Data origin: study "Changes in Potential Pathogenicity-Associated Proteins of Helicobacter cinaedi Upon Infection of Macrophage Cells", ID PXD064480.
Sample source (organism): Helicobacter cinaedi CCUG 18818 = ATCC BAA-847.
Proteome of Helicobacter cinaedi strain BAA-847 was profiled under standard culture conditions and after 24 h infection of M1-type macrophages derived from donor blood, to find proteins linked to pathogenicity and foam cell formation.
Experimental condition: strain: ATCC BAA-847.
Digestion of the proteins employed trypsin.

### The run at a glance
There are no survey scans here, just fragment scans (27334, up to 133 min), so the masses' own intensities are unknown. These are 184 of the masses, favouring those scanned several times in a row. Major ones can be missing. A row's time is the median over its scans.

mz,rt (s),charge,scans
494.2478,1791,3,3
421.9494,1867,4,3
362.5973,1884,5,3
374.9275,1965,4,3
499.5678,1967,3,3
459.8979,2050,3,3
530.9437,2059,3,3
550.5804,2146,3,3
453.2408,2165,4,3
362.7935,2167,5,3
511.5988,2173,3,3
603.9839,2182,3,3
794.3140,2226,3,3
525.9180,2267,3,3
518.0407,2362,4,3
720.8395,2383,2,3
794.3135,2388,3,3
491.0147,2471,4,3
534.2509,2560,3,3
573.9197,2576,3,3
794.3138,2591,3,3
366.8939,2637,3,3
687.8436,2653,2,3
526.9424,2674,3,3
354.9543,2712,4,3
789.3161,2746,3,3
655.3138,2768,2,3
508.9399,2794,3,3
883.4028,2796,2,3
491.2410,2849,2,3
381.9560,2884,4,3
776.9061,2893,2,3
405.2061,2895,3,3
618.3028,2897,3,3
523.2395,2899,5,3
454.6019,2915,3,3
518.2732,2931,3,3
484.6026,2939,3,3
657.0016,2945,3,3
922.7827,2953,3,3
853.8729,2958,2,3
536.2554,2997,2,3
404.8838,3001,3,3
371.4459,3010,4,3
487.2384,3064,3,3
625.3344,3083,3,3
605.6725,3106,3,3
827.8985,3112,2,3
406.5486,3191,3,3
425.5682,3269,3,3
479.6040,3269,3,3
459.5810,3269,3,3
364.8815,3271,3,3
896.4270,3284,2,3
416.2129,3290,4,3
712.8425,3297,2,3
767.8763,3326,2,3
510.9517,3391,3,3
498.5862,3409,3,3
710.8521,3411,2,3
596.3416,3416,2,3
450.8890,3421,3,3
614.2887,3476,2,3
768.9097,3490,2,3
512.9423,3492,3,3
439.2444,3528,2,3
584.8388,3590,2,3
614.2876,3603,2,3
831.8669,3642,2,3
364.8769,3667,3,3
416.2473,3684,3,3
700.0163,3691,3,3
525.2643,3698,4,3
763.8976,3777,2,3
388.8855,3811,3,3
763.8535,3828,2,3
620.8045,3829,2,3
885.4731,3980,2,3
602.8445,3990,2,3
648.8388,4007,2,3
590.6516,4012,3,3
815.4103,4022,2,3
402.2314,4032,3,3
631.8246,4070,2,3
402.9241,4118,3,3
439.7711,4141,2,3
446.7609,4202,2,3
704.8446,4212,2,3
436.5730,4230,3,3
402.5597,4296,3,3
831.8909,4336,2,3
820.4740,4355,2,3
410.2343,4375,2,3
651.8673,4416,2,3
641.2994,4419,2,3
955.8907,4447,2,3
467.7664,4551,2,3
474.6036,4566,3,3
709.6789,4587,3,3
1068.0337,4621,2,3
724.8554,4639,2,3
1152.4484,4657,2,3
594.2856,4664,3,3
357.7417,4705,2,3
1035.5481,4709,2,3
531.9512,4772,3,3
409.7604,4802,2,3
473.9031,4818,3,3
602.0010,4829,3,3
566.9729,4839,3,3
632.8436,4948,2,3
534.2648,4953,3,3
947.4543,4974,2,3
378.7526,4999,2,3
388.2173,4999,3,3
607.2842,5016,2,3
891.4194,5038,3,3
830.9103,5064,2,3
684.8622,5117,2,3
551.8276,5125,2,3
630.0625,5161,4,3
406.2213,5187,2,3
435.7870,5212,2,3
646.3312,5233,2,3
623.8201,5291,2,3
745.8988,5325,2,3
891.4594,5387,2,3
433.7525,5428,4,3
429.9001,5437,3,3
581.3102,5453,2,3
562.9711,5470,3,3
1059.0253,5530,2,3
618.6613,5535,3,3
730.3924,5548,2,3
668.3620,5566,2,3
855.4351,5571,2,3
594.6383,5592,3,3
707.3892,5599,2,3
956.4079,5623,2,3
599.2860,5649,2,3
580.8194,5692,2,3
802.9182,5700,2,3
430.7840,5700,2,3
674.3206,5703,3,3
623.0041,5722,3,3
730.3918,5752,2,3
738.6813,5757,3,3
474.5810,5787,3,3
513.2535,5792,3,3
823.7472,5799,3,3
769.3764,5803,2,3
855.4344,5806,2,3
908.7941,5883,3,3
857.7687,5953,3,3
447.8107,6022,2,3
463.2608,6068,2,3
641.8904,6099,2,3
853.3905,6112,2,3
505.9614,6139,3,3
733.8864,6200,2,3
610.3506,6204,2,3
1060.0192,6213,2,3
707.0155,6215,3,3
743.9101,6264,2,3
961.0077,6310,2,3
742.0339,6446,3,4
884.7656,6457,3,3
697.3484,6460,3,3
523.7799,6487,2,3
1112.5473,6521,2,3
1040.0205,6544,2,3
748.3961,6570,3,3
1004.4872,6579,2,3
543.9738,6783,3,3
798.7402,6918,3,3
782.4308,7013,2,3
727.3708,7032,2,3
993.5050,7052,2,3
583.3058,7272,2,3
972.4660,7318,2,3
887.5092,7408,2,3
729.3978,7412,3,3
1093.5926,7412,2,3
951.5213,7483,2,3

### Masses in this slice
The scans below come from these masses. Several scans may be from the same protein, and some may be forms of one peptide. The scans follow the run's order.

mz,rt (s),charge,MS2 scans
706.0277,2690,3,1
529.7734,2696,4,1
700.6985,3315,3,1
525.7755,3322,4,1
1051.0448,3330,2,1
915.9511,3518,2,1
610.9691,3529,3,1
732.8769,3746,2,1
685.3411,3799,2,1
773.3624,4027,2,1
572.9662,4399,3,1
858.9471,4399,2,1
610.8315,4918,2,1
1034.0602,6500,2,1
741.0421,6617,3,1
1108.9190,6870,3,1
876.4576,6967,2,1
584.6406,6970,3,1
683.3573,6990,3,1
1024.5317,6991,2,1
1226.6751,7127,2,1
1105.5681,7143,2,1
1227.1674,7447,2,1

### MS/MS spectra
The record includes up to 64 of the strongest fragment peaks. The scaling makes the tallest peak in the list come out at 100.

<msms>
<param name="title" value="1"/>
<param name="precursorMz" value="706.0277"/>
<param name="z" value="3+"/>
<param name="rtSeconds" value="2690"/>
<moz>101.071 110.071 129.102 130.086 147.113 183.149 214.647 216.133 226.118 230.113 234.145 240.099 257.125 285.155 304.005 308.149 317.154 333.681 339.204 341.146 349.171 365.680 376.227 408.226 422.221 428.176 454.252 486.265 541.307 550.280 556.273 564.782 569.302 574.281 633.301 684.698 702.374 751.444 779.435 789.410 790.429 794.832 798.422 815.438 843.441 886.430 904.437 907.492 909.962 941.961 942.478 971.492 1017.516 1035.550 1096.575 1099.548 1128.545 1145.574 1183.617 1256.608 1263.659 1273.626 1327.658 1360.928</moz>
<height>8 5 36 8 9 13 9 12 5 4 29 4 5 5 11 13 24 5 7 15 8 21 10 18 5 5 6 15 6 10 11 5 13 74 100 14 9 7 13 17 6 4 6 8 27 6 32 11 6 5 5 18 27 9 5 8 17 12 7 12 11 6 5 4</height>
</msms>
Annotated peaks: Imm-Q at 101.071, y1-H2O+ at 129.102, y1-NH3+ at 130.086, y1+ at 147.113, y2-H2O+ at 216.133, PQ internal at 226.118, y4-H2O++ at 230.113, y2+ at 234.145, QQ internal at 257.125, b5-H2O++ at 308.149, b5++ at 317.154, PLQ internal at 339.204, PQD internal at 341.146, y3+ at 349.171, b6++ at 365.680, b7++ at 422.221, PQDS internal at 428.176, b4+ at 486.265, b9++ at 550.280, y5-H2O+ at 556.273, y10-NH3++ at 564.782, b5-CH4SO+ at 569.302, y5+ at 574.281, b5+ at 633.301, y6+ at 702.374, b7-CH4SO+ at 779.435, y7+ at 789.410, a7+ at 815.438, b7+ at 843.441, y8-H2O+ at 886.430, y8+ at 904.437, b8-CH4SO+ at 907.492, b16++ at 941.961, b8+ at 971.492, y9+ at 1017.516, b9-CH4SO+ at 1035.550, b9+ at 1099.548, y10-NH3+ at 1128.545, y10+ at 1145.574, y11-NH3+ at 1256.608, b11-CH4SO+ at 1263.659, y11+ at 1273.626, b11+ at 1327.658
Candidate: IRESM[+15.9949]PLQQLDSKPQDSK (confidence 99%)
Protein: Efflux transporter, RND family, MFP subunit (ttgA, A0AAI8QGT8)

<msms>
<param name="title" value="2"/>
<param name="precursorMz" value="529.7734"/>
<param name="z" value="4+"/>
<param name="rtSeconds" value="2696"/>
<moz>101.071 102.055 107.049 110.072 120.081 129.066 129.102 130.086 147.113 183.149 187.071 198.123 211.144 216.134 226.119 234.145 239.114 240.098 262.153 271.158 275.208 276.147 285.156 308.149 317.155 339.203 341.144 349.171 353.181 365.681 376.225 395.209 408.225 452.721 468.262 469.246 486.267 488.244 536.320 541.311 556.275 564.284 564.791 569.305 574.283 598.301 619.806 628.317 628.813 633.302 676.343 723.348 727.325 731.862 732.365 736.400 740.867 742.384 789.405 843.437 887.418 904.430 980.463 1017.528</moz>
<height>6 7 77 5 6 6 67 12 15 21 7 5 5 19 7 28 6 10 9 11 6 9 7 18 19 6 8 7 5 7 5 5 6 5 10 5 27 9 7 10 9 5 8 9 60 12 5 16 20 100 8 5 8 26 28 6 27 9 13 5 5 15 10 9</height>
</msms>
The same neutral mass as scan 1, at another charge and at about the same time. Recurring here: scan 1's b7+, y1+, y2+, y3+, y5+, y7+, y8+ and y9+.
Annotated peaks: Imm-Q at 101.071, Imm-E at 102.055, y1-H2O+ at 129.102, y1-NH3+ at 130.086, y1+ at 147.113, PL-CO internal at 183.149, PQ-CO internal at 198.123, PL internal at 211.144, y2-H2O+ at 216.134, PQ internal at 226.119, y2+ at 234.145, b5-H2O++ at 308.149, b5++ at 317.155, PLQ internal at 339.203, PQD internal at 341.144, y3+ at 349.171, b6++ at 365.681, y7++ at 395.209, y8++ at 452.721, b4-H2O+ at 468.262, b4-NH3+ at 469.246, b4+ at 486.267, y5-H2O+ at 556.275, y10-H2O++ at 564.284, b5-CH4SO+ at 569.305, y5+ at 574.283, b16+++ at 628.317, y11-NH3++ at 628.813, b5+ at 633.302, y13++ at 742.384, y7+ at 789.405, b7+ at 843.437, y8-NH3+ at 887.418, y8+ at 904.430, y9+ at 1017.528
Candidate: IRESM[+15.9949]PLQQLDSKPQDSK (confidence 99%)
Protein: Efflux transporter, RND family, MFP subunit (ttgA, A0AAI8QGT8)

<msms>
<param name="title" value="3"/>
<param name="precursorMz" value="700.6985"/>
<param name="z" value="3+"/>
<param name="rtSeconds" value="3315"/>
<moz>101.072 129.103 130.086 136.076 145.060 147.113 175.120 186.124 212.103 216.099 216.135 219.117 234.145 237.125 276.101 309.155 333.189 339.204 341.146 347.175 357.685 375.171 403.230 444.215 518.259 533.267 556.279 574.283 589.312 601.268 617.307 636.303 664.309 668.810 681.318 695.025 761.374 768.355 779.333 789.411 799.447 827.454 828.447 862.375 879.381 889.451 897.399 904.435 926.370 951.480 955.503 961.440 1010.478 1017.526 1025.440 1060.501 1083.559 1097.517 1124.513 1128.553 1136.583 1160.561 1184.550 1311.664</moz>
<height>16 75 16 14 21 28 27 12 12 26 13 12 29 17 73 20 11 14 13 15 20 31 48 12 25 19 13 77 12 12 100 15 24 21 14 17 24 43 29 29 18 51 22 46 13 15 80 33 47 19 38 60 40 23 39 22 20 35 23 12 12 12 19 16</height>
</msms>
Against scan 1, the neutral mass is about 15.99 Da lighter. Shared peaks include scan 1's y1+, y2+, y5+, y7+, y8+ and y9+. Shifted by that mass, divided by the ion's charge: that scan's b5+ to 617.307, b5++ to 309.155, b6++ to 357.685, b7+ to 827.454, b8+ to 955.503.
Annotated peaks: Imm-Q at 101.072, y1-H2O+ at 129.103, y1-NH3+ at 130.086, y1+ at 147.113, y2-H2O+ at 216.135, y2+ at 234.145, b5++ at 309.155, PLQ internal at 339.204, PQD internal at 341.146, b6++ at 357.685, y8-NH3++ at 444.215, y5-H2O+ at 556.279, y5+ at 574.283, a5+ at 589.312, b5+ at 617.307, precursor-NH3+++ at 695.025, y7+ at 789.411, a7+ at 799.447, b7+ at 827.454, y8+ at 904.435, b8+ at 955.503, y9+ at 1017.526, b9+ at 1083.559, y10-NH3+ at 1128.553, b11+ at 1311.664
Candidate: IRESMPLQQLDSKPQDSK (confidence 99%)
Protein: Efflux transporter, RND family, MFP subunit (ttgA, A0AAI8QGT8)

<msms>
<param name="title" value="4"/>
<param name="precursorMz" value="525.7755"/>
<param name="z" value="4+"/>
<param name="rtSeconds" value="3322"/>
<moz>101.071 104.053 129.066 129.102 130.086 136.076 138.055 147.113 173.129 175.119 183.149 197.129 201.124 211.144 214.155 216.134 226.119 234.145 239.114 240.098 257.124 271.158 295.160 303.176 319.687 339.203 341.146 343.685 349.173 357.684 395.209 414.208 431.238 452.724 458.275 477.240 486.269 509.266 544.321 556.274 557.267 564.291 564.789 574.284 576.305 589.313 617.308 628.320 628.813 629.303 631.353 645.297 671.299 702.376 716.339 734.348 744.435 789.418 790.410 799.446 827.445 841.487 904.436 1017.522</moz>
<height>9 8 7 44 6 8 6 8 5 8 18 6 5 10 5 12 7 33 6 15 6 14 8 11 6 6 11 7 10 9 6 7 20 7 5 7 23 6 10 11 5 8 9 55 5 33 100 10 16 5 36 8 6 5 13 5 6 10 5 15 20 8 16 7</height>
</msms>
The same neutral mass as scan 3, at another charge and at about the same time. The peaks in common include scan 3's b6++, b7+, y1+, y2+, y5+, y7+, y8+ and y9+.
Annotated peaks: Imm-Q at 101.071, Imm-M at 104.053, y1-H2O+ at 129.102, y1-NH3+ at 130.086, y1+ at 147.113, PL-CO internal at 183.149, PL internal at 211.144, y2-H2O+ at 216.134, PQ internal at 226.119, y2+ at 234.145, QQ internal at 257.124, PLQ internal at 339.203, PQD internal at 341.146, y3+ at 349.173, b6++ at 357.684, y7++ at 395.209, y8++ at 452.724, a4+ at 458.275, b4+ at 486.269, y9++ at 509.266, y5-H2O+ at 556.274, y10-H2O++ at 564.291, y10-NH3++ at 564.789, y5+ at 574.284, a5+ at 589.313, b5+ at 617.308, y11-H2O++ at 628.320, y11-NH3++ at 628.813, y6+ at 702.376, y7+ at 789.418, a7+ at 799.446, b7+ at 827.445, y8+ at 904.436, y9+ at 1017.522
Candidate: IRESMPLQQLDSKPQDSK (confidence 99%)
Protein: Efflux transporter, RND family, MFP subunit (ttgA, A0AAI8QGT8)

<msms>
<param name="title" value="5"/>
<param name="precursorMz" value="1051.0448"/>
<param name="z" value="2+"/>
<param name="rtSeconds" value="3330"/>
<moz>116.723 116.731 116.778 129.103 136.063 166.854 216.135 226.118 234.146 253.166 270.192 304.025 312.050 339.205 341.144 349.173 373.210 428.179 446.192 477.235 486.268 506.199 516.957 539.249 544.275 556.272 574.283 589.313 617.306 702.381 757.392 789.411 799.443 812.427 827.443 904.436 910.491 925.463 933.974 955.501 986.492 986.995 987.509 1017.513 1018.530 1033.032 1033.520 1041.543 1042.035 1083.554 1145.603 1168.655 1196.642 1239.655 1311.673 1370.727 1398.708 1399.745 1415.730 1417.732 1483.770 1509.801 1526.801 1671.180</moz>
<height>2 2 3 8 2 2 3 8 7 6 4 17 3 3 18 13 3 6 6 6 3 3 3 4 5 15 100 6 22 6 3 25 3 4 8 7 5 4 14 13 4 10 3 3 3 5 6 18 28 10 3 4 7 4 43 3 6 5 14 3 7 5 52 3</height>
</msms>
Annotated peaks: y1-H2O+ at 129.103, y2-H2O+ at 216.135, PQ internal at 226.118, y2+ at 234.146, b2-NH3+ at 253.166, b2+ at 270.192, PLQ internal at 339.205, PQD internal at 341.144, y3+ at 349.173, PQDS internal at 428.179, y4+ at 477.235, b4+ at 486.268, y5-H2O+ at 556.272, y5+ at 574.283, a5+ at 589.313, b5+ at 617.306, y6+ at 702.381, y7+ at 789.411, b14++ at 812.427, b7+ at 827.443, y8+ at 904.436, b16-NH3++ at 925.463, b16++ at 933.974, b8+ at 955.501, y9+ at 1017.513, precursor-H2O++ at 1041.543, precursor-NH3++ at 1042.035, b9+ at 1083.554, a10+ at 1168.655, b10+ at 1196.642, b11+ at 1311.673, b12+ at 1398.708, y13+ at 1483.770, b13+ at 1526.801
Candidate: IRESMPLQQLDSKPQDSK selected as M+1 (confidence 99%)
Protein: Efflux transporter, RND family, MFP subunit (ttgA, A0AAI8QGT8)

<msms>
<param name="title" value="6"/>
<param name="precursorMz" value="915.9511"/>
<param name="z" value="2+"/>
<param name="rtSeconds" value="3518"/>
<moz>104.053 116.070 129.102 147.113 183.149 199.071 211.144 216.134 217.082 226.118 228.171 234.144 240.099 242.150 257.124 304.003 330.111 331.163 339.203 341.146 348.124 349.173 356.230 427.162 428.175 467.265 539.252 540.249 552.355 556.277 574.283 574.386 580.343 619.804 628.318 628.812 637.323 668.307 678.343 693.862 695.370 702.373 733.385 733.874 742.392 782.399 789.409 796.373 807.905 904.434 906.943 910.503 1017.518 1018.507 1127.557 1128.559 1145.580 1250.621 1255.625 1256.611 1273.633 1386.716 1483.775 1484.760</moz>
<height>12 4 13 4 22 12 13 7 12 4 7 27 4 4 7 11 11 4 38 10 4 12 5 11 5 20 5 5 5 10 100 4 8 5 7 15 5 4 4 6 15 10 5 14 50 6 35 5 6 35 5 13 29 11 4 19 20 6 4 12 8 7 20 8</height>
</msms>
Compared with scan 4, this peptide measures about 269.19 Da lighter. The peaks in common include that scan's y1+, y2+, y3+, y5+, y6+, y7+, y8+ and y9+. Shifted by that mass: that scan's b4+ to 217.082 (b2+ here), b5+ to 348.124 (b3+ here).
Annotated peaks: Imm-M at 104.053, y1-H2O+ at 129.102, y1+ at 147.113, PL-CO internal at 183.149, b2-H2O+ at 199.071, PL internal at 211.144, y2-H2O+ at 216.134, b2+ at 217.082, PQ internal at 226.118, y2+ at 234.144, LQ internal at 242.150, QQ internal at 257.124, b3-H2O+ at 330.111, y3-H2O+ at 331.163, PLQ internal at 339.203, PQD internal at 341.146, b3+ at 348.124, y3+ at 349.173, b4-H2O+ at 427.162, PQDS internal at 428.175, b5-H2O+ at 540.249, y5-H2O+ at 556.277, y5+ at 574.283, PLQQL internal at 580.343, y11-H2O++ at 628.318, y11-NH3++ at 628.812, y11++ at 637.323, b6-H2O+ at 668.307, y12++ at 693.862, PLQQLD internal at 695.370, y6+ at 702.373, y13-H2O++ at 733.385, y13-NH3++ at 733.874, y13++ at 742.392, y7+ at 789.409, b7-H2O+ at 796.373, y14++ at 807.905, y8+ at 904.434, precursor-H2O++ at 906.943, y9+ at 1017.518, y10-H2O+ at 1127.557, y10-NH3+ at 1128.559, y10+ at 1145.580, y11-H2O+ at 1255.625, y11-NH3+ at 1256.611, y11+ at 1273.633, y12+ at 1386.716, y13+ at 1483.775
Candidate: ESMPLQQLDSKPQDSK (confidence 99%)
Protein: Efflux transporter, RND family, MFP subunit (ttgA, A0AAI8QGT8)

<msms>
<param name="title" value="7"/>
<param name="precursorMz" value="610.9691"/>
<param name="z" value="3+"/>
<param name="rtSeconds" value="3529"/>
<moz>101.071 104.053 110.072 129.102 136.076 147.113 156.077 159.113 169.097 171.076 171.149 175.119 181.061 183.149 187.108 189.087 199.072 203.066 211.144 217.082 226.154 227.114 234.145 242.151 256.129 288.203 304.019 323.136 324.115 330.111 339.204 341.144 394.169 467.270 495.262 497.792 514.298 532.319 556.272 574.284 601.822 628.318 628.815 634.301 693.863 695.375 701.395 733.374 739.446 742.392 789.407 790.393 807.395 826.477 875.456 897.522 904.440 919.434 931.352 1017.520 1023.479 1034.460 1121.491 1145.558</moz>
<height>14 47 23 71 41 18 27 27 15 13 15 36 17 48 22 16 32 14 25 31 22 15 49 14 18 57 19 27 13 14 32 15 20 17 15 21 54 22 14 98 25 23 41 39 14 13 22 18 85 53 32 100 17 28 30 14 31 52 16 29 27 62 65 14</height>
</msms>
Same neutral mass as scan 6, in a different charge state and at about the same time. The peaks in common include scan 6's y1+, y2+, y5+, y7+, y8+, y9+, y12++ and y13++.
Annotated peaks: Imm-Q at 101.071, Imm-M at 104.053, y1-H2O+ at 129.102, y1+ at 147.113, a2+ at 189.087, b2-H2O+ at 199.072, b2+ at 217.082, y2+ at 234.145, b3-H2O+ at 330.111, PLQ internal at 339.204, PQD internal at 341.144, y13+++ at 495.262, y5-H2O+ at 556.272, y5+ at 574.284, y11-H2O++ at 628.318, y11-NH3++ at 628.815, y12++ at 693.863, PLQQLD internal at 695.375, y13++ at 742.392, y7+ at 789.407, y8+ at 904.440, y9+ at 1017.520
Candidate: ESMPLQQLDSKPQDSK (confidence 99%)
Protein: Efflux transporter, RND family, MFP subunit (ttgA, A0AAI8QGT8)

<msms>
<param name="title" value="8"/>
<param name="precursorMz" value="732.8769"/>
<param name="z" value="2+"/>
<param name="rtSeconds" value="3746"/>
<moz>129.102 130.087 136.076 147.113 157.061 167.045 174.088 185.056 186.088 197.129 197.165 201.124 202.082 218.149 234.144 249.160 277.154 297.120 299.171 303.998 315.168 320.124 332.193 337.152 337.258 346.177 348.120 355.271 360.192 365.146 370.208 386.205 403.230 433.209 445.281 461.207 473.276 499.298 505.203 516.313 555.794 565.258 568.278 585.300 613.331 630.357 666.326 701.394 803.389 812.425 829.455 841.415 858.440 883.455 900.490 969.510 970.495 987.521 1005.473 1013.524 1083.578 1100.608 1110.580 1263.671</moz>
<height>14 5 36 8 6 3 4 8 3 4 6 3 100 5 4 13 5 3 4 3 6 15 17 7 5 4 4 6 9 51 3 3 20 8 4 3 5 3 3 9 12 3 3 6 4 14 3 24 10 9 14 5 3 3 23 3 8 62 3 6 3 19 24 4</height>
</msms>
Annotated peaks: y1-H2O+ at 129.102, y1-NH3+ at 130.087, Imm-Y at 136.076, y1+ at 147.113, a2+ at 174.088, b2-NH3+ at 185.056, AN internal at 186.088, y2-NH3+ at 201.124, b2+ at 202.082, y2+ at 218.149, YL-CO internal at 249.160, YL internal at 277.154, ANL internal at 299.171, y3-NH3+ at 315.168, y3+ at 332.193, a3+ at 337.152, b3-NH3+ at 348.120, b3+ at 365.146, ANLA internal at 370.208, y4-NH3+ at 386.205, y4+ at 403.230, b4-NH3+ at 461.207, y5+ at 516.313, b5+ at 565.258, y6-NH3+ at 613.331, y6+ at 630.357, y7+ at 701.394, y8-NH3+ at 812.425, y8+ at 829.455, y9-NH3+ at 883.455, y9+ at 900.490, y10-H2O+ at 969.510, y10-NH3+ at 970.495, y10+ at 987.521, y11-NH3+ at 1083.578, y11+ at 1100.608, y12+ at 1263.671
Candidate: SNYLSAQANLANAK (confidence 99%)
Protein: Efflux transporter, RND family, MFP subunit (ttgA, A0AAI8QGT8)
Further peaks fit a co-eluting peptide: KLLPPLPQGASESK (2+, m/z 732.93): y2+ at 234.144, b3+ at 355.271, y8+ at 803.389, y10+ at 1013.524, y11+ at 1110.580

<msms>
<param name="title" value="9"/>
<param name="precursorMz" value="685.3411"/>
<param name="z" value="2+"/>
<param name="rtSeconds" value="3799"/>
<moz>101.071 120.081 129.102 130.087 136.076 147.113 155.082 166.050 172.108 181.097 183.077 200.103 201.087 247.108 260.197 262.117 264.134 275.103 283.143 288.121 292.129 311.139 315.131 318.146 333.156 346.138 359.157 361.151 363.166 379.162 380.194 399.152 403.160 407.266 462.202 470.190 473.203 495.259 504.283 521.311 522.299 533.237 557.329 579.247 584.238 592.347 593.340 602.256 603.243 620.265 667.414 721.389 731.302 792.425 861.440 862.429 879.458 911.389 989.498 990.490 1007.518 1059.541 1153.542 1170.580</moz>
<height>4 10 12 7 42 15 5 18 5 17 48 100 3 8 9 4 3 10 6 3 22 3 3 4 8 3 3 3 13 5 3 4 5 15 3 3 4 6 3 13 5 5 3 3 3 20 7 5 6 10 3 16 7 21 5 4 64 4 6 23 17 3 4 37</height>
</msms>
Annotated peaks: Imm-Q at 101.071, Imm-F at 120.081, y1-H2O+ at 129.102, y1-NH3+ at 130.087, Imm-Y at 136.076, y1+ at 147.113, a2+ at 172.108, b2-NH3+ at 183.077, b2+ at 200.103, AE internal at 201.087, y2+ at 260.197, NF internal at 262.117, QY-CO internal at 264.134, SAE internal at 288.121, QY internal at 292.129, EAN internal at 315.131, ANF internal at 333.156, b3-NH3+ at 346.138, SAEA internal at 359.157, YQS-H2O internal at 361.151, b3+ at 363.166, YQS internal at 379.162, y3+ at 407.266, EANF internal at 462.202, y9-H2O++ at 495.259, y4-NH3+ at 504.283, y4+ at 521.311, y5+ at 592.347, y6+ at 721.389, y7+ at 792.425, y8-H2O+ at 861.440, y8-NH3+ at 862.429, y8+ at 879.458, y9-H2O+ at 989.498, y9-NH3+ at 990.490, y9+ at 1007.518, y10+ at 1170.580
Candidate: AQYQSAEANFIK (confidence 99%)
Protein: Efflux transporter, RND family, MFP subunit (ttgA, A0AAI8QGT8)

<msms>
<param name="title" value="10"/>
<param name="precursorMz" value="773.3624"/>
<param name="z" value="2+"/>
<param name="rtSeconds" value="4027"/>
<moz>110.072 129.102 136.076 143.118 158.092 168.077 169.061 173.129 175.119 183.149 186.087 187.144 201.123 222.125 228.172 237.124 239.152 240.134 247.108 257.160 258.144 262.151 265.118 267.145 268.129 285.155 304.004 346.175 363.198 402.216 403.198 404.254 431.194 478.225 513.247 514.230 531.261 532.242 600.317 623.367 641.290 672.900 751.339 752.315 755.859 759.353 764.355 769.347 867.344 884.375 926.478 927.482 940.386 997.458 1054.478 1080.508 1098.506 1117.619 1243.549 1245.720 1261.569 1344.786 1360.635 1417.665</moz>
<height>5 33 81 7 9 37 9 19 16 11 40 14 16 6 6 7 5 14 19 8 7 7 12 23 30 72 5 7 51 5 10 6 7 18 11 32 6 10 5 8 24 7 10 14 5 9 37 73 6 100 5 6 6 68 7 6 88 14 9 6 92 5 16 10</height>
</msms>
Annotated peaks: Imm-Y at 136.076, a2+ at 158.092, b2-H2O+ at 168.077, b2-NH3+ at 169.061, y1+ at 175.119, b2+ at 186.087, YT-CO internal at 237.124, YT-H2O internal at 247.108, a3+ at 257.160, y2+ at 262.151, YT internal at 265.118, b3-H2O+ at 267.145, b3-NH3+ at 268.129, b3+ at 285.155, y3-NH3+ at 346.175, y3+ at 363.198, b4-NH3+ at 431.194, y4+ at 478.225, b5-H2O+ at 531.261, b5-NH3+ at 532.242, y5+ at 641.290, y6-H2O+ at 751.339, y6-NH3+ at 752.315, precursor-H2O++ at 764.355, y6+ at 769.347, y7-NH3+ at 867.344, y7+ at 884.375, y8+ at 997.458, y9+ at 1098.506, y10-H2O+ at 1243.549, y10+ at 1261.569, y11+ at 1360.635, y12+ at 1417.665
Candidate: QGVYTIDQYDTSR (confidence 99%)
Protein: Efflux transporter, RND family, MFP subunit (ttgA, A0AAI8QGT8)

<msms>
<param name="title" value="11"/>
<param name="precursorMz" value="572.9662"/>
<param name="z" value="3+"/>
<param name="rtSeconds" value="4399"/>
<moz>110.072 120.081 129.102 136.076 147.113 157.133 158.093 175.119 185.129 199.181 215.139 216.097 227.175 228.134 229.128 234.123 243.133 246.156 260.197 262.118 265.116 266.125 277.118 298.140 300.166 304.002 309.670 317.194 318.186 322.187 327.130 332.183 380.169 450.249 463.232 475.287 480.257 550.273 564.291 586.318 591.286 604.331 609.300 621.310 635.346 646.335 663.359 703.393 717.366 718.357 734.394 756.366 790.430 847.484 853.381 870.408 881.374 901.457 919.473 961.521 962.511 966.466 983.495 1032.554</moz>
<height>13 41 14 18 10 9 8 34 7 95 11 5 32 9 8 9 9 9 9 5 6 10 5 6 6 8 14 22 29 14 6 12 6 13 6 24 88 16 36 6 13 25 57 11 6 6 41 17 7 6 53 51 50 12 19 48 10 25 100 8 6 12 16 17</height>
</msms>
Annotated peaks: Imm-H at 110.072, Imm-F at 120.081, Imm-Y at 136.076, a2+ at 157.133, y1-NH3+ at 158.093, y1+ at 175.119, b2+ at 185.129, LN internal at 228.134, y2-NH3+ at 229.128, NF-CO internal at 234.123, y2+ at 246.156, NF internal at 262.118, HQ internal at 266.125, FE internal at 277.118, y3-NH3+ at 300.166, y3+ at 317.194, b3+ at 322.187, b6++ at 332.183, HQN internal at 380.169, b4+ at 450.249, y4-NH3+ at 463.232, y4+ at 480.257, b5+ at 564.291, y5-H2O+ at 591.286, y5+ at 609.300, b6-NH3+ at 646.335, b6+ at 663.359, b7-NH3+ at 717.366, b7+ at 734.394, y6+ at 756.366, b8+ at 847.484, y7-NH3+ at 853.381, y7+ at 870.408, b9+ at 961.521, y8-NH3+ at 966.466, y8+ at 983.495
Candidate: IAHQNVALNFEYAAR (confidence 99%)
Protein: Efflux transporter, RND family, MFP subunit (ttgA, A0AAI8QGT8)
Further peaks fit a co-eluting peptide: LLESVESQLK (2+, m/z 573.33): y1+ at 147.113, b2+ at 227.175, y2+ at 260.197, y4+ at 475.287, y5+ at 604.331, y7+ at 790.430, y8+ at 919.473, y9+ at 1032.554

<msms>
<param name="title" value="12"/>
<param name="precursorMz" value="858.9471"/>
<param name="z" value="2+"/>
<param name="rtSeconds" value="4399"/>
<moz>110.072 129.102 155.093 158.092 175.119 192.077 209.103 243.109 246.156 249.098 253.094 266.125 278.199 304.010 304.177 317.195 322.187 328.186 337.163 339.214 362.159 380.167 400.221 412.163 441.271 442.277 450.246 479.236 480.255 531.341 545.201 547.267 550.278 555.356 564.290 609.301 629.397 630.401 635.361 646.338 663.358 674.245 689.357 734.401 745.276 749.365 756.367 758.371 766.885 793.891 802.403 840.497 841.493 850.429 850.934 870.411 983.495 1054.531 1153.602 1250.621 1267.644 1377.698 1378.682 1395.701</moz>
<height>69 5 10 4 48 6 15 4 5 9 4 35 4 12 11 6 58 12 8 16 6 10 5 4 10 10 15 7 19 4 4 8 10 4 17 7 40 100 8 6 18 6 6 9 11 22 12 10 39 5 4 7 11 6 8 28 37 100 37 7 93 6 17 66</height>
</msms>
The same neutral mass as scan 11, in a different charge state and at about the same time. Shared peaks include that scan's y1+, y2+, y3+, y4+, y5+, y6+, y7+ and y8+.
Annotated peaks: Imm-H at 110.072, y1-NH3+ at 158.092, y1+ at 175.119, AH internal at 209.103, QN internal at 243.109, y2+ at 246.156, HQ internal at 266.125, b3-H2O+ at 304.177, y3+ at 317.195, b3+ at 322.187, AHQ internal at 337.163, HQN internal at 380.167, b4+ at 450.246, HQNV internal at 479.236, y4+ at 480.255, b5-NH3+ at 547.267, b5+ at 564.290, y5+ at 609.301, a6+ at 635.361, b6-NH3+ at 646.338, b6+ at 663.358, b7+ at 734.401, y6+ at 756.367, y13-NH3++ at 758.371, y13++ at 766.885, y14-NH3++ at 793.891, y14++ at 802.403, precursor-NH3++ at 850.429, precursor-NH3++ iso1 at 850.934, y7+ at 870.411, y8+ at 983.495, y9+ at 1054.531, y10+ at 1153.602, y11-NH3+ at 1250.621, y11+ at 1267.644, y12-H2O+ at 1377.698, y12-NH3+ at 1378.682, y12+ at 1395.701
Candidate: IAHQNVALNFEYAAR (confidence 99%)
Protein: Efflux transporter, RND family, MFP subunit (ttgA, A0AAI8QGT8)

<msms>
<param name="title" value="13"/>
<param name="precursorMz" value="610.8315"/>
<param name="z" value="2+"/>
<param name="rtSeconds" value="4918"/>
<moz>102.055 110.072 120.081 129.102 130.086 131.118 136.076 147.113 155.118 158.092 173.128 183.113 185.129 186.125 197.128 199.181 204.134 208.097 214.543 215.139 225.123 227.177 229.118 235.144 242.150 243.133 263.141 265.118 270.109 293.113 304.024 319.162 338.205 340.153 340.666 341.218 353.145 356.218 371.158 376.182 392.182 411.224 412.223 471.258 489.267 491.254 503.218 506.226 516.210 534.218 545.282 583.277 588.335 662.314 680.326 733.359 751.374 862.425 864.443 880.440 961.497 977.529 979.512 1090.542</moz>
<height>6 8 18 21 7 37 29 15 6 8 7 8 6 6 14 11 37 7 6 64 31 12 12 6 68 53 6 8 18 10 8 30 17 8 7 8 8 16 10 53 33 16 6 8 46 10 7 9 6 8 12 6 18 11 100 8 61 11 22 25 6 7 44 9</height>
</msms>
Annotated peaks: Imm-E at 102.055, y1-H2O+ at 129.102, y1-NH3+ at 130.086, Imm-Y at 136.076, y1+ at 147.113, y2-H2O+ at 186.125, y2+ at 204.134, b2-NH3+ at 225.123, b2+ at 242.150, y3+ at 319.162, b3+ at 341.218, y4+ at 376.182, VEY internal at 392.182, y5+ at 489.267, VEYV internal at 491.254, y10-H2O++ at 545.282, y6+ at 588.335, y8-H2O+ at 862.425, y8+ at 880.440, y9-H2O+ at 961.497, y9+ at 979.512, y10-NH3+ at 1090.542
Candidate: IQVEYVLGN[+0.9840]GK (confidence 99%)
Protein: Efflux transporter, RND family, MFP subunit (ttgA, A0AAI8QGT8)

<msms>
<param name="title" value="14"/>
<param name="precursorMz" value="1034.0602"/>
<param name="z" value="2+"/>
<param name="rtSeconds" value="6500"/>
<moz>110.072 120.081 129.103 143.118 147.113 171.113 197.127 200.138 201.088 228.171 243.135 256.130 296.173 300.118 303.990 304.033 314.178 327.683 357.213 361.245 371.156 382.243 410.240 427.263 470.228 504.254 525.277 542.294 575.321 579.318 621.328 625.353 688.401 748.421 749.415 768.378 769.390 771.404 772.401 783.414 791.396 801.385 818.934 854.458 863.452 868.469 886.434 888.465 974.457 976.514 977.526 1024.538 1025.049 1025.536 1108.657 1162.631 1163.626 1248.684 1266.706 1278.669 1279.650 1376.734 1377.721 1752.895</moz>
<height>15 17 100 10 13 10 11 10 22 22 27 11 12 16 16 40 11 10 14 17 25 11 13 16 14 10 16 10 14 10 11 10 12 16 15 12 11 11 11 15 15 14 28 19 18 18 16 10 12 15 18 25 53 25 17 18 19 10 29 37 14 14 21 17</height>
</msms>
Annotated peaks: Imm-F at 120.081, y1-H2O+ at 129.103, y1+ at 147.113, b3-H2O+ at 296.173, b3+ at 314.178, KLD internal at 357.213, y3+ at 361.245, b4-NH3+ at 410.240, b4+ at 427.263, b5-NH3+ at 525.277, b5+ at 542.294, y7+ at 748.421, b7-NH3+ at 771.404, b7-NH3+ iso1 at 772.401, y8+ at 863.452, b8-NH3+ at 886.434, y9+ at 976.514, y9+ iso1 at 977.526, precursor-NH3++ at 1024.538, precursor-NH3++ iso1 at 1025.049, y11+ at 1162.631, y11+ iso1 at 1163.626, y13+ at 1376.734
Candidate: QGKLDFVDSVLDSQTATIK selected as M+2 (confidence 90%)
Protein: Efflux transporter, RND family, MFP subunit (ttgA, A0AAI8QGT8)

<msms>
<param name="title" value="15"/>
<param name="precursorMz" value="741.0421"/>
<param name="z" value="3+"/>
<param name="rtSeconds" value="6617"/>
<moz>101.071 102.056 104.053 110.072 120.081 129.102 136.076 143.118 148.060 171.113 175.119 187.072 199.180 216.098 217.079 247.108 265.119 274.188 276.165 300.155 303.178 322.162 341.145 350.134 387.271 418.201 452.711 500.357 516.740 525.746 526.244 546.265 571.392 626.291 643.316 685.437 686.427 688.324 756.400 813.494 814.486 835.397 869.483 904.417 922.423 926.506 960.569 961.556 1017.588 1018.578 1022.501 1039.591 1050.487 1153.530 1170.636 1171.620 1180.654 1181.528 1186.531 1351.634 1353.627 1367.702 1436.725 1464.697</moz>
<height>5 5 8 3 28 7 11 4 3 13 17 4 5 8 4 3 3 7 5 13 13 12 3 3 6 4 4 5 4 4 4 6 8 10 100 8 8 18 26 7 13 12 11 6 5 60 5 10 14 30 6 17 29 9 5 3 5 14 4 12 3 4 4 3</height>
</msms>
Annotated peaks: no ion series assigned
Candidate: no reliable match

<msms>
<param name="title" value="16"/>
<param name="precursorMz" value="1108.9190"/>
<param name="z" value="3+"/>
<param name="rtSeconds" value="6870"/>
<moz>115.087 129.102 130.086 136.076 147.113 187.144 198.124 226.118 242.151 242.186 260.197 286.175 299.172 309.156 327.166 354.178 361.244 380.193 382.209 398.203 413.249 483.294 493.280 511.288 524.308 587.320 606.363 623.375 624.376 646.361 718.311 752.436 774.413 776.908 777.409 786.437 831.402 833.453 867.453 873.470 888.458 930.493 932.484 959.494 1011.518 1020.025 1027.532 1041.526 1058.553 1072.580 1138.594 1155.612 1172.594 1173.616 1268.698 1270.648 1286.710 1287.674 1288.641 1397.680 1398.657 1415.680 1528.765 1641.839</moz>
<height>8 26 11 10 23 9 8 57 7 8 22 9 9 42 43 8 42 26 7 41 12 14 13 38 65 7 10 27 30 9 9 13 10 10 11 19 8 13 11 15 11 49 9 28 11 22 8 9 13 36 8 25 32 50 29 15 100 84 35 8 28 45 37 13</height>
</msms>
Annotated peaks: y1-H2O+ at 129.102, y1-NH3+ at 130.086, Imm-Y at 136.076, y1+ at 147.113, PQ-CO internal at 198.124, PQ internal at 226.118, LQ internal at 242.151, b2+ at 242.186, y2+ at 260.197, AIT internal at 286.175, NAI internal at 299.172, PQT-H2O internal at 309.156, PQT internal at 327.166, y3+ at 361.244, PQTA internal at 398.203, PQTAL internal at 511.288, y4+ at 524.308, b11++ at 587.320, y5+ at 623.375, b6+ at 646.361, b7+ at 774.413, y6+ at 786.437, b16-H2O++ at 833.453, y7+ at 873.470, b8+ at 888.458, y8+ at 930.493, b9+ at 959.494, y18-NH3++ at 1011.518, y18++ at 1020.025, y9-NH3+ at 1041.526, y9+ at 1058.553, b10+ at 1072.580, b11-H2O+ at 1155.612, y10+ at 1172.594, b11+ at 1173.616, b12-H2O+ at 1268.698, b12+ at 1286.710, y12-H2O+ at 1397.680, y12-NH3+ at 1398.657, y12+ at 1415.680, y13+ at 1528.765, y14+ at 1641.839
Candidate: LKGFEAQNAITIPQTALLQDNQGSYVYTLK (confidence 99%)
Protein: Efflux transporter, RND family, MFP subunit (ttgA, A0AAI8QGT8)

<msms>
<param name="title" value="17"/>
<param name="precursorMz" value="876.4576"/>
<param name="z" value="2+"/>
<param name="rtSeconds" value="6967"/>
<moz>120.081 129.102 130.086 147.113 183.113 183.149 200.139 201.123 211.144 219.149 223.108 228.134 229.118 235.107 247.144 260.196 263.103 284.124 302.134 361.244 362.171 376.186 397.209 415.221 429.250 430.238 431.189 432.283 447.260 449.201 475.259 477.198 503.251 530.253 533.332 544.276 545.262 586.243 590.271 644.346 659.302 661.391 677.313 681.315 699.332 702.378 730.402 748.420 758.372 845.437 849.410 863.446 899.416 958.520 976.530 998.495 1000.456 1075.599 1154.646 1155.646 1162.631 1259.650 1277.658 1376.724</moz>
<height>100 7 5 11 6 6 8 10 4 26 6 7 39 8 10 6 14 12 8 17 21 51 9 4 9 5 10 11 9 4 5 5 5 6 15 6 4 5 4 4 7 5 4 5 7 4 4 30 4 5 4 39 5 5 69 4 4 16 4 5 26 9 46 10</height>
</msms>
Annotated peaks: Imm-F at 120.081, y1-H2O+ at 129.102, y1-NH3+ at 130.086, y1+ at 147.113, a2+ at 201.123, FV-CO internal at 219.149, b2+ at 229.118, DF-CO internal at 235.107, FV internal at 247.144, y2+ at 260.196, DF internal at 263.103, VDS-H2O internal at 284.124, VDS internal at 302.134, y3+ at 361.244, DFV internal at 362.171, b3+ at 376.186, DSVL internal at 415.221, y4+ at 432.283, a4+ at 447.260, FVDS internal at 449.201, b4+ at 475.259, DFVD internal at 477.198, y5+ at 533.332, b6-H2O+ at 659.302, y6+ at 661.391, b6+ at 677.313, y7-H2O+ at 730.402, y7+ at 748.420, b7-H2O+ at 758.372, y8-H2O+ at 845.437, y8+ at 863.446, y9-H2O+ at 958.520, y9+ at 976.530, y10+ at 1075.599, y11+ at 1162.631, y12-H2O+ at 1259.650, y12+ at 1277.658, y13+ at 1376.724
Candidate: LDFVDSVLDSQTATIK (confidence 99%)
Protein: Efflux transporter, RND family, MFP subunit (ttgA, A0AAI8QGT8)

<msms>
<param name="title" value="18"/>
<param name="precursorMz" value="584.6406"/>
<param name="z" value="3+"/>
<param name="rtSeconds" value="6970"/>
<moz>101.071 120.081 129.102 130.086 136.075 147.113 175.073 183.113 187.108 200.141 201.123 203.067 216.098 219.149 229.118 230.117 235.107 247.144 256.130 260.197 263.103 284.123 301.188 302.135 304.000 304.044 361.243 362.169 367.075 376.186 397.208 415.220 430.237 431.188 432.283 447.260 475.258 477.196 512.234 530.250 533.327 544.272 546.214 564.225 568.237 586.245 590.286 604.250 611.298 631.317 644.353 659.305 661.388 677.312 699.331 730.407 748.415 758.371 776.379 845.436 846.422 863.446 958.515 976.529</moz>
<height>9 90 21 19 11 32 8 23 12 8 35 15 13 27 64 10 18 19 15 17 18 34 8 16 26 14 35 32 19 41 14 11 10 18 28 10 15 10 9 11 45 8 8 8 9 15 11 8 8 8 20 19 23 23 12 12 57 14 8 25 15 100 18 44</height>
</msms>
Same neutral mass as scan 17, at another charge and at about the same time. The peaks in common include that scan's y2+, y3+, y4+, y5+, y6+, y7+, y8+ and y9+.
Annotated peaks: Imm-Q at 101.071, Imm-F at 120.081, y1-H2O+ at 129.102, y1-NH3+ at 130.086, y1+ at 147.113, DS-CO internal at 175.073, SV internal at 187.108, a2+ at 201.123, DS internal at 203.067, SQ internal at 216.098, FV-CO internal at 219.149, b2+ at 229.118, DF-CO internal at 235.107, FV internal at 247.144, y2+ at 260.197, DF internal at 263.103, VDS-H2O internal at 284.123, VDS internal at 302.135, y3+ at 361.243, DFV internal at 362.169, b3+ at 376.186, DSVL internal at 415.220, y4+ at 432.283, a4+ at 447.260, b4+ at 475.258, DFVD internal at 477.196, y5+ at 533.327, b5+ at 590.286, y6-NH3+ at 644.353, b6-H2O+ at 659.305, y6+ at 661.388, b6+ at 677.312, y7-H2O+ at 730.407, y7+ at 748.415, b7-H2O+ at 758.371, b7+ at 776.379, y8-H2O+ at 845.436, y8-NH3+ at 846.422, y8+ at 863.446, y9-H2O+ at 958.515, y9+ at 976.529
Candidate: LDFVDSVLDSQTATIK (confidence 99%)
Protein: Efflux transporter, RND family, MFP subunit (ttgA, A0AAI8QGT8)

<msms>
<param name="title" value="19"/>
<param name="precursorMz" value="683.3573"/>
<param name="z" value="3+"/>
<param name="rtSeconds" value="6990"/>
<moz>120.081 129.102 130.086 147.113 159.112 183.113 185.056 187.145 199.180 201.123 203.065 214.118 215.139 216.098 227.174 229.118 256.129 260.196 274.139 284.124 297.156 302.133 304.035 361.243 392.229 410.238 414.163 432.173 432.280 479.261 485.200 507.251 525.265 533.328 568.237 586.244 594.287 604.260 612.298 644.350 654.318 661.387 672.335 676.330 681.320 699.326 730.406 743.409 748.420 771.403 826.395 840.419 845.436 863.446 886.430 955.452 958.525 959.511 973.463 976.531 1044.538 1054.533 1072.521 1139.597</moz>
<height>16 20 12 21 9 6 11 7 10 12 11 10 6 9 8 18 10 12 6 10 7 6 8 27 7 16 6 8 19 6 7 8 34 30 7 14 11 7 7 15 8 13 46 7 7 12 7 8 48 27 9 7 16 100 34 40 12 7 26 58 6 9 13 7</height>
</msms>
Compared with scan 17, the neutral mass is about 296.15 Da heavier. Shared peaks include scan 17's y2+, y3+, y4+, y5+, y6+, y7+, y8+ and y9+. Moved by the same mass: scan 17's b2+ to 525.265 (b5+ here), b3+ to 672.335 (b6+ here), b4+ to 771.403 (b7+ here), b6+ to 973.463 (b9+ here).
Annotated peaks: Imm-F at 120.081, y1-H2O+ at 129.102, y1-NH3+ at 130.086, y1+ at 147.113, DS-H2O internal at 185.056, TI-CO internal at 187.145, LD-CO internal at 201.123, DS internal at 203.065, TI internal at 215.139, SQ internal at 216.098, LD internal at 229.118, TAT-H2O internal at 256.129, y2+ at 260.196, TAT internal at 274.139, VDS-H2O internal at 284.124, b3+ at 297.156, VDS internal at 302.133, y3+ at 361.243, b4-H2O+ at 392.229, b4+ at 410.238, DSQT internal at 432.173, y4+ at 432.280, b5-H2O+ at 507.251, b5+ at 525.265, y5+ at 533.328, b6-H2O+ at 654.318, y6+ at 661.387, b6+ at 672.335, y7-H2O+ at 730.406, a7+ at 743.409, y7+ at 748.420, b7+ at 771.403, y8-H2O+ at 845.436, y8+ at 863.446, b8+ at 886.430, b9-H2O+ at 955.452, y9-H2O+ at 958.525, y9-NH3+ at 959.511, b9+ at 973.463, y9+ at 976.531, a10+ at 1044.538, b10+ at 1072.521
Candidate: [-17.0265]-QGKLDFVDSVLDSQTATIK (confidence 99%)
Protein: Efflux transporter, RND family, MFP subunit (ttgA, A0AAI8QGT8)

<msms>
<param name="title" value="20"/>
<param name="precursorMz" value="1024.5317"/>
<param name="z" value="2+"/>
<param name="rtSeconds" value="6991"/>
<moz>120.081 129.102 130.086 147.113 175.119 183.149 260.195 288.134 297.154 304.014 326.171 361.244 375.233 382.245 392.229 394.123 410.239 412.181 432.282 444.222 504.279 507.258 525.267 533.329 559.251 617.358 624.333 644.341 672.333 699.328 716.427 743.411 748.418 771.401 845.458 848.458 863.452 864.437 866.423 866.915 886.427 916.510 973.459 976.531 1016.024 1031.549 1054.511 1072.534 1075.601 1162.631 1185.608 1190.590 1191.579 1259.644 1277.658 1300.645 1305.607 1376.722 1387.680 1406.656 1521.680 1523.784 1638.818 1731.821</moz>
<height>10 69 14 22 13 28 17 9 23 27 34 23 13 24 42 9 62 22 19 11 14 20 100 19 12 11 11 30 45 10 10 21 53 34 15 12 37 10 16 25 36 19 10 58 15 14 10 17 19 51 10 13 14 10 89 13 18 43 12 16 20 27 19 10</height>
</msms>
Same neutral mass as scan 19, in a different charge state and at about the same time. The peaks in common include scan 19's y1+, y2+, y3+, y4+, y5+, y7+, y8+ and y9+.
Annotated peaks: Imm-F at 120.081, y1-H2O+ at 129.102, y1-NH3+ at 130.086, y1+ at 147.113, y2+ at 260.195, b3+ at 297.154, y3+ at 361.244, a4+ at 382.245, b4-H2O+ at 392.229, b4+ at 410.239, y4+ at 432.282, KLDF internal at 504.279, b5-H2O+ at 507.258, b5+ at 525.267, y5+ at 533.329, a6+ at 644.341, b6+ at 672.333, a7+ at 743.411, y7+ at 748.418, b7+ at 771.401, y8+ at 863.452, b8+ at 886.427, b9+ at 973.459, y9+ at 976.531, precursor-NH3++ at 1016.024, b10-H2O+ at 1054.511, b10+ at 1072.534, y10+ at 1075.601, y11+ at 1162.631, b11+ at 1185.608, y12-H2O+ at 1259.644, y12+ at 1277.658, b12+ at 1300.645, y13+ at 1376.722, b13+ at 1387.680, y14+ at 1523.784, y15+ at 1638.818
Candidate: [-17.0265]-QGKLDFVDSVLDSQTATIK (confidence 99%)
Protein: Efflux transporter, RND family, MFP subunit (ttgA, A0AAI8QGT8)

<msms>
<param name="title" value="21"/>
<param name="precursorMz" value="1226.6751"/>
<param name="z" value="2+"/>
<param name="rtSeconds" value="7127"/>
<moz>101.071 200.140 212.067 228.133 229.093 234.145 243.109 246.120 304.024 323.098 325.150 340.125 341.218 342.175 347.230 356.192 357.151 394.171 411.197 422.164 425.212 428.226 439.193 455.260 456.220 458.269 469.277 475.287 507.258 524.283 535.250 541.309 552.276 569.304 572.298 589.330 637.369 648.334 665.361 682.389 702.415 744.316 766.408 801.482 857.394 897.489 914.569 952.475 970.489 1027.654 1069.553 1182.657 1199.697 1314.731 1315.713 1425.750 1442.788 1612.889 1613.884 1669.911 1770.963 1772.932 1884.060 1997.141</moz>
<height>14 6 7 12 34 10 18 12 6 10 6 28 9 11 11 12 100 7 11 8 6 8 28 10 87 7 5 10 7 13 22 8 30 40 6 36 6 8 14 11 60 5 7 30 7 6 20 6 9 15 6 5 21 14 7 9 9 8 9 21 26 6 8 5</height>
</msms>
Annotated peaks: Imm-Q at 101.071, QV-CO internal at 200.140, b2-NH3+ at 212.067, QV internal at 228.133, b2+ at 229.093, y2+ at 234.145, NQ internal at 243.109, b3-NH3+ at 340.125, QVL internal at 341.218, NQV internal at 342.175, y3+ at 347.230, LNQ internal at 356.192, b3+ at 357.151, a4+ at 428.226, b4-NH3+ at 439.193, NQVL internal at 455.260, b4+ at 456.220, LNQL internal at 469.277, y4+ at 475.287, a5+ at 541.309, b5-NH3+ at 552.276, b5+ at 569.304, y5-NH3+ at 572.298, y5+ at 589.330, b6-NH3+ at 665.361, b6+ at 682.389, y6+ at 702.415, b7-NH3+ at 766.408, y7+ at 801.482, b9+ at 897.489, y8+ at 914.569, y9+ at 1027.654, y11+ at 1199.697, y12+ at 1314.731, y13-NH3+ at 1425.750, y13+ at 1442.788, y15+ at 1612.889, y15+ iso1 at 1613.884, y16+ at 1669.911, y17+ at 1770.963, y18+ at 1884.060, y19+ at 1997.141
Candidate: NNQVLITGGLQDGDILVLNQLSK (confidence 99%)
Protein: Efflux transporter, RND family, MFP subunit (ttgA, A0AAI8QGT8)

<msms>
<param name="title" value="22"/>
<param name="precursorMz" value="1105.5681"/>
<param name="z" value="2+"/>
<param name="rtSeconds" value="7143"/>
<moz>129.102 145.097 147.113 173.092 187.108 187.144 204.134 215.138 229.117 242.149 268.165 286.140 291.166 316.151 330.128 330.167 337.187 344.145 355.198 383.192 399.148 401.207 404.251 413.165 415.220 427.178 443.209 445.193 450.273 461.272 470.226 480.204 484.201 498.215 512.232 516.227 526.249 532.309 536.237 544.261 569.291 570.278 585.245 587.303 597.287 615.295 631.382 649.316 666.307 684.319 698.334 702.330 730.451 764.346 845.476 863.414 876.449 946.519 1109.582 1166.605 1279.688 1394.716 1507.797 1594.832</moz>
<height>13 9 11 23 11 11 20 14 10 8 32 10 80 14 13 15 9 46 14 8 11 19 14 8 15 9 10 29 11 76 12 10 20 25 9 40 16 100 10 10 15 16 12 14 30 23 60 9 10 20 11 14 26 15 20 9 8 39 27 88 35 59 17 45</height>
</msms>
Annotated peaks: y1-H2O+ at 129.102, a2+ at 145.097, y1+ at 147.113, b2+ at 173.092, y2-NH3+ at 187.108, TL-CO internal at 187.144, y2+ at 204.134, TL internal at 215.138, LD internal at 229.117, AGI internal at 242.149, b3-H2O+ at 268.165, DLG internal at 286.140, y3+ at 291.166, SID internal at 316.151, DDV internal at 330.128, TLD internal at 330.167, LDD internal at 344.145, b4-H2O+ at 383.192, b4+ at 401.207, y4+ at 404.251, DVSI internal at 415.220, TLDD internal at 445.193, y5+ at 461.272, b5-H2O+ at 498.215, b5+ at 516.227, y6+ at 532.309, a6+ at 587.303, b6-H2O+ at 597.287, b6+ at 615.295, y7+ at 631.382, b7-H2O+ at 684.319, b7+ at 702.330, y8+ at 730.451, y9+ at 845.476, y10+ at 946.519, y11+ at 1109.582, y12+ at 1166.605, y13+ at 1279.688, y14+ at 1394.716, y15+ at 1507.797, y16+ at 1594.832
Candidate: ATLDDVSIDLGYTDVVAGISGK selected as M+1 (confidence 99%)
Protein: Efflux transporter, RND family, MFP subunit (ttgA, A0AAI8QGT8)

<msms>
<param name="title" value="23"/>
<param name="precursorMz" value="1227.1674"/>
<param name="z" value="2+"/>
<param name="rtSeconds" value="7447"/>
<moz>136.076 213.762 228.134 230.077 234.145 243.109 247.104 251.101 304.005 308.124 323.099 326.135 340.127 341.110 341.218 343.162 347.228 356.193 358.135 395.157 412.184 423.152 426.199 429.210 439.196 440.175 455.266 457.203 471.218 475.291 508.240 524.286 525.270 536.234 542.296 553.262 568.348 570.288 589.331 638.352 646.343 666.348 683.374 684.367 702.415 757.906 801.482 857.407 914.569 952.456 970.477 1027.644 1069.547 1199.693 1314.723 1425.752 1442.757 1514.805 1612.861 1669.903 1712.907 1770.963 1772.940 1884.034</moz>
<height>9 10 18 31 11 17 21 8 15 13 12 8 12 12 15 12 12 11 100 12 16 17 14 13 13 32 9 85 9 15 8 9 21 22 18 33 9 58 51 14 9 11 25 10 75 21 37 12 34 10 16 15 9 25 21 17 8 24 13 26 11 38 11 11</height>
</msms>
Relative to scan 21, this peptide measures about 0.98 Da heavier. The peaks in common include scan 21's y9+, y11+, y12+, y13+, y15+, y16+, y17+ and y18+. Moved by the same mass: scan 21's b2+ to 230.077, b3+ to 358.135, b4+ to 457.203, b5+ to 570.288, b6+ to 683.374.
Annotated peaks: QV internal at 228.134, b2+ at 230.077, y2+ at 234.145, NQ internal at 243.109, b3-H2O+ at 340.127, b3-NH3+ at 341.110, QVL internal at 341.218, N[+0.9840]QV internal at 343.162, y3+ at 347.228, LNQ internal at 356.193, b3+ at 358.135, a4+ at 429.210, b4-H2O+ at 439.196, b4-NH3+ at 440.175, b4+ at 457.203, y4+ at 475.291, a5+ at 542.296, b5-NH3+ at 553.262, b5+ at 570.288, y5+ at 589.331, b6-NH3+ at 666.348, b6+ at 683.374, y6+ at 702.415, y7+ at 801.482, y8+ at 914.569, y9+ at 1027.644, y11+ at 1199.693, y12+ at 1314.723, y13-NH3+ at 1425.752, y13+ at 1442.757, y15+ at 1612.861, y16+ at 1669.903, y17+ at 1770.963, y18+ at 1884.034
Candidate: NN[+0.9840]QVLITGGLQDGDILVLNQLSK (confidence 90%); or N[+0.9840]NQVLITGGLQDGDILVLNQLSK (confidence 10%)
Positional isomers that this scan does not fully resolve.
Protein: Efflux transporter, RND family, MFP subunit (ttgA, A0AAI8QGT8)

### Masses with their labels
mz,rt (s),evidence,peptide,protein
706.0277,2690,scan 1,IRESM[+15.9949]PLQQLDSKPQDSK,ttgA
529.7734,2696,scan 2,IRESM[+15.9949]PLQQLDSKPQDSK,ttgA
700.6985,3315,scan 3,IRESMPLQQLDSKPQDSK,ttgA
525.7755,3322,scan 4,IRESMPLQQLDSKPQDSK,ttgA
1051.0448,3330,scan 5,IRESMPLQQLDSKPQDSK selected as M+1,ttgA
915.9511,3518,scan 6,ESMPLQQLDSKPQDSK,ttgA
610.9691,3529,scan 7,ESMPLQQLDSKPQDSK,ttgA
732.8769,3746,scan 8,SNYLSAQANLANAK,ttgA
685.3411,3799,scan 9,AQYQSAEANFIK,ttgA
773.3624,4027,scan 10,QGVYTIDQYDTSR,ttgA
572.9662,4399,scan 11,IAHQNVALNFEYAAR,ttgA
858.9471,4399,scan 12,IAHQNVALNFEYAAR,ttgA
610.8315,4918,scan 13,IQVEYVLGN[+0.9840]GK,ttgA
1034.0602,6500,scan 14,QGKLDFVDSVLDSQTATIK selected as M+2,ttgA
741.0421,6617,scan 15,unknown,-
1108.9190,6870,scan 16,LKGFEAQNAITIPQTALLQDNQGSYVYTLK,ttgA
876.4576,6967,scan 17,LDFVDSVLDSQTATIK,ttgA
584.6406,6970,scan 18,LDFVDSVLDSQTATIK,ttgA
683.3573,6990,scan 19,[-17.0265]-QGKLDFVDSVLDSQTATIK,ttgA
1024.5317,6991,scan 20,[-17.0265]-QGKLDFVDSVLDSQTATIK,ttgA
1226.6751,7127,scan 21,NNQVLITGGLQDGDILVLNQLSK,ttgA
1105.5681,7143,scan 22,ATLDDVSIDLGYTDVVAGISGK selected as M+1,ttgA
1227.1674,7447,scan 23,NN[+0.9840]QVLITGGLQDGDILVLNQLSK (site uncertain),ttgA

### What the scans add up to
- Scans 1, 2, 3, 4, 5, 6, 7, 8, 9, 10, 11, 12, 13, 14, 16, 17, 18, 19, 20, 21, 22 and 23: 12 peptides of Efflux transporter, RND family, MFP subunit (ttgA, A0AAI8QGT8). These scans cover residues 41-55, 106-117, 131-179, 230-240, 245-263, 285-314 and 331-371 of its 387 residues.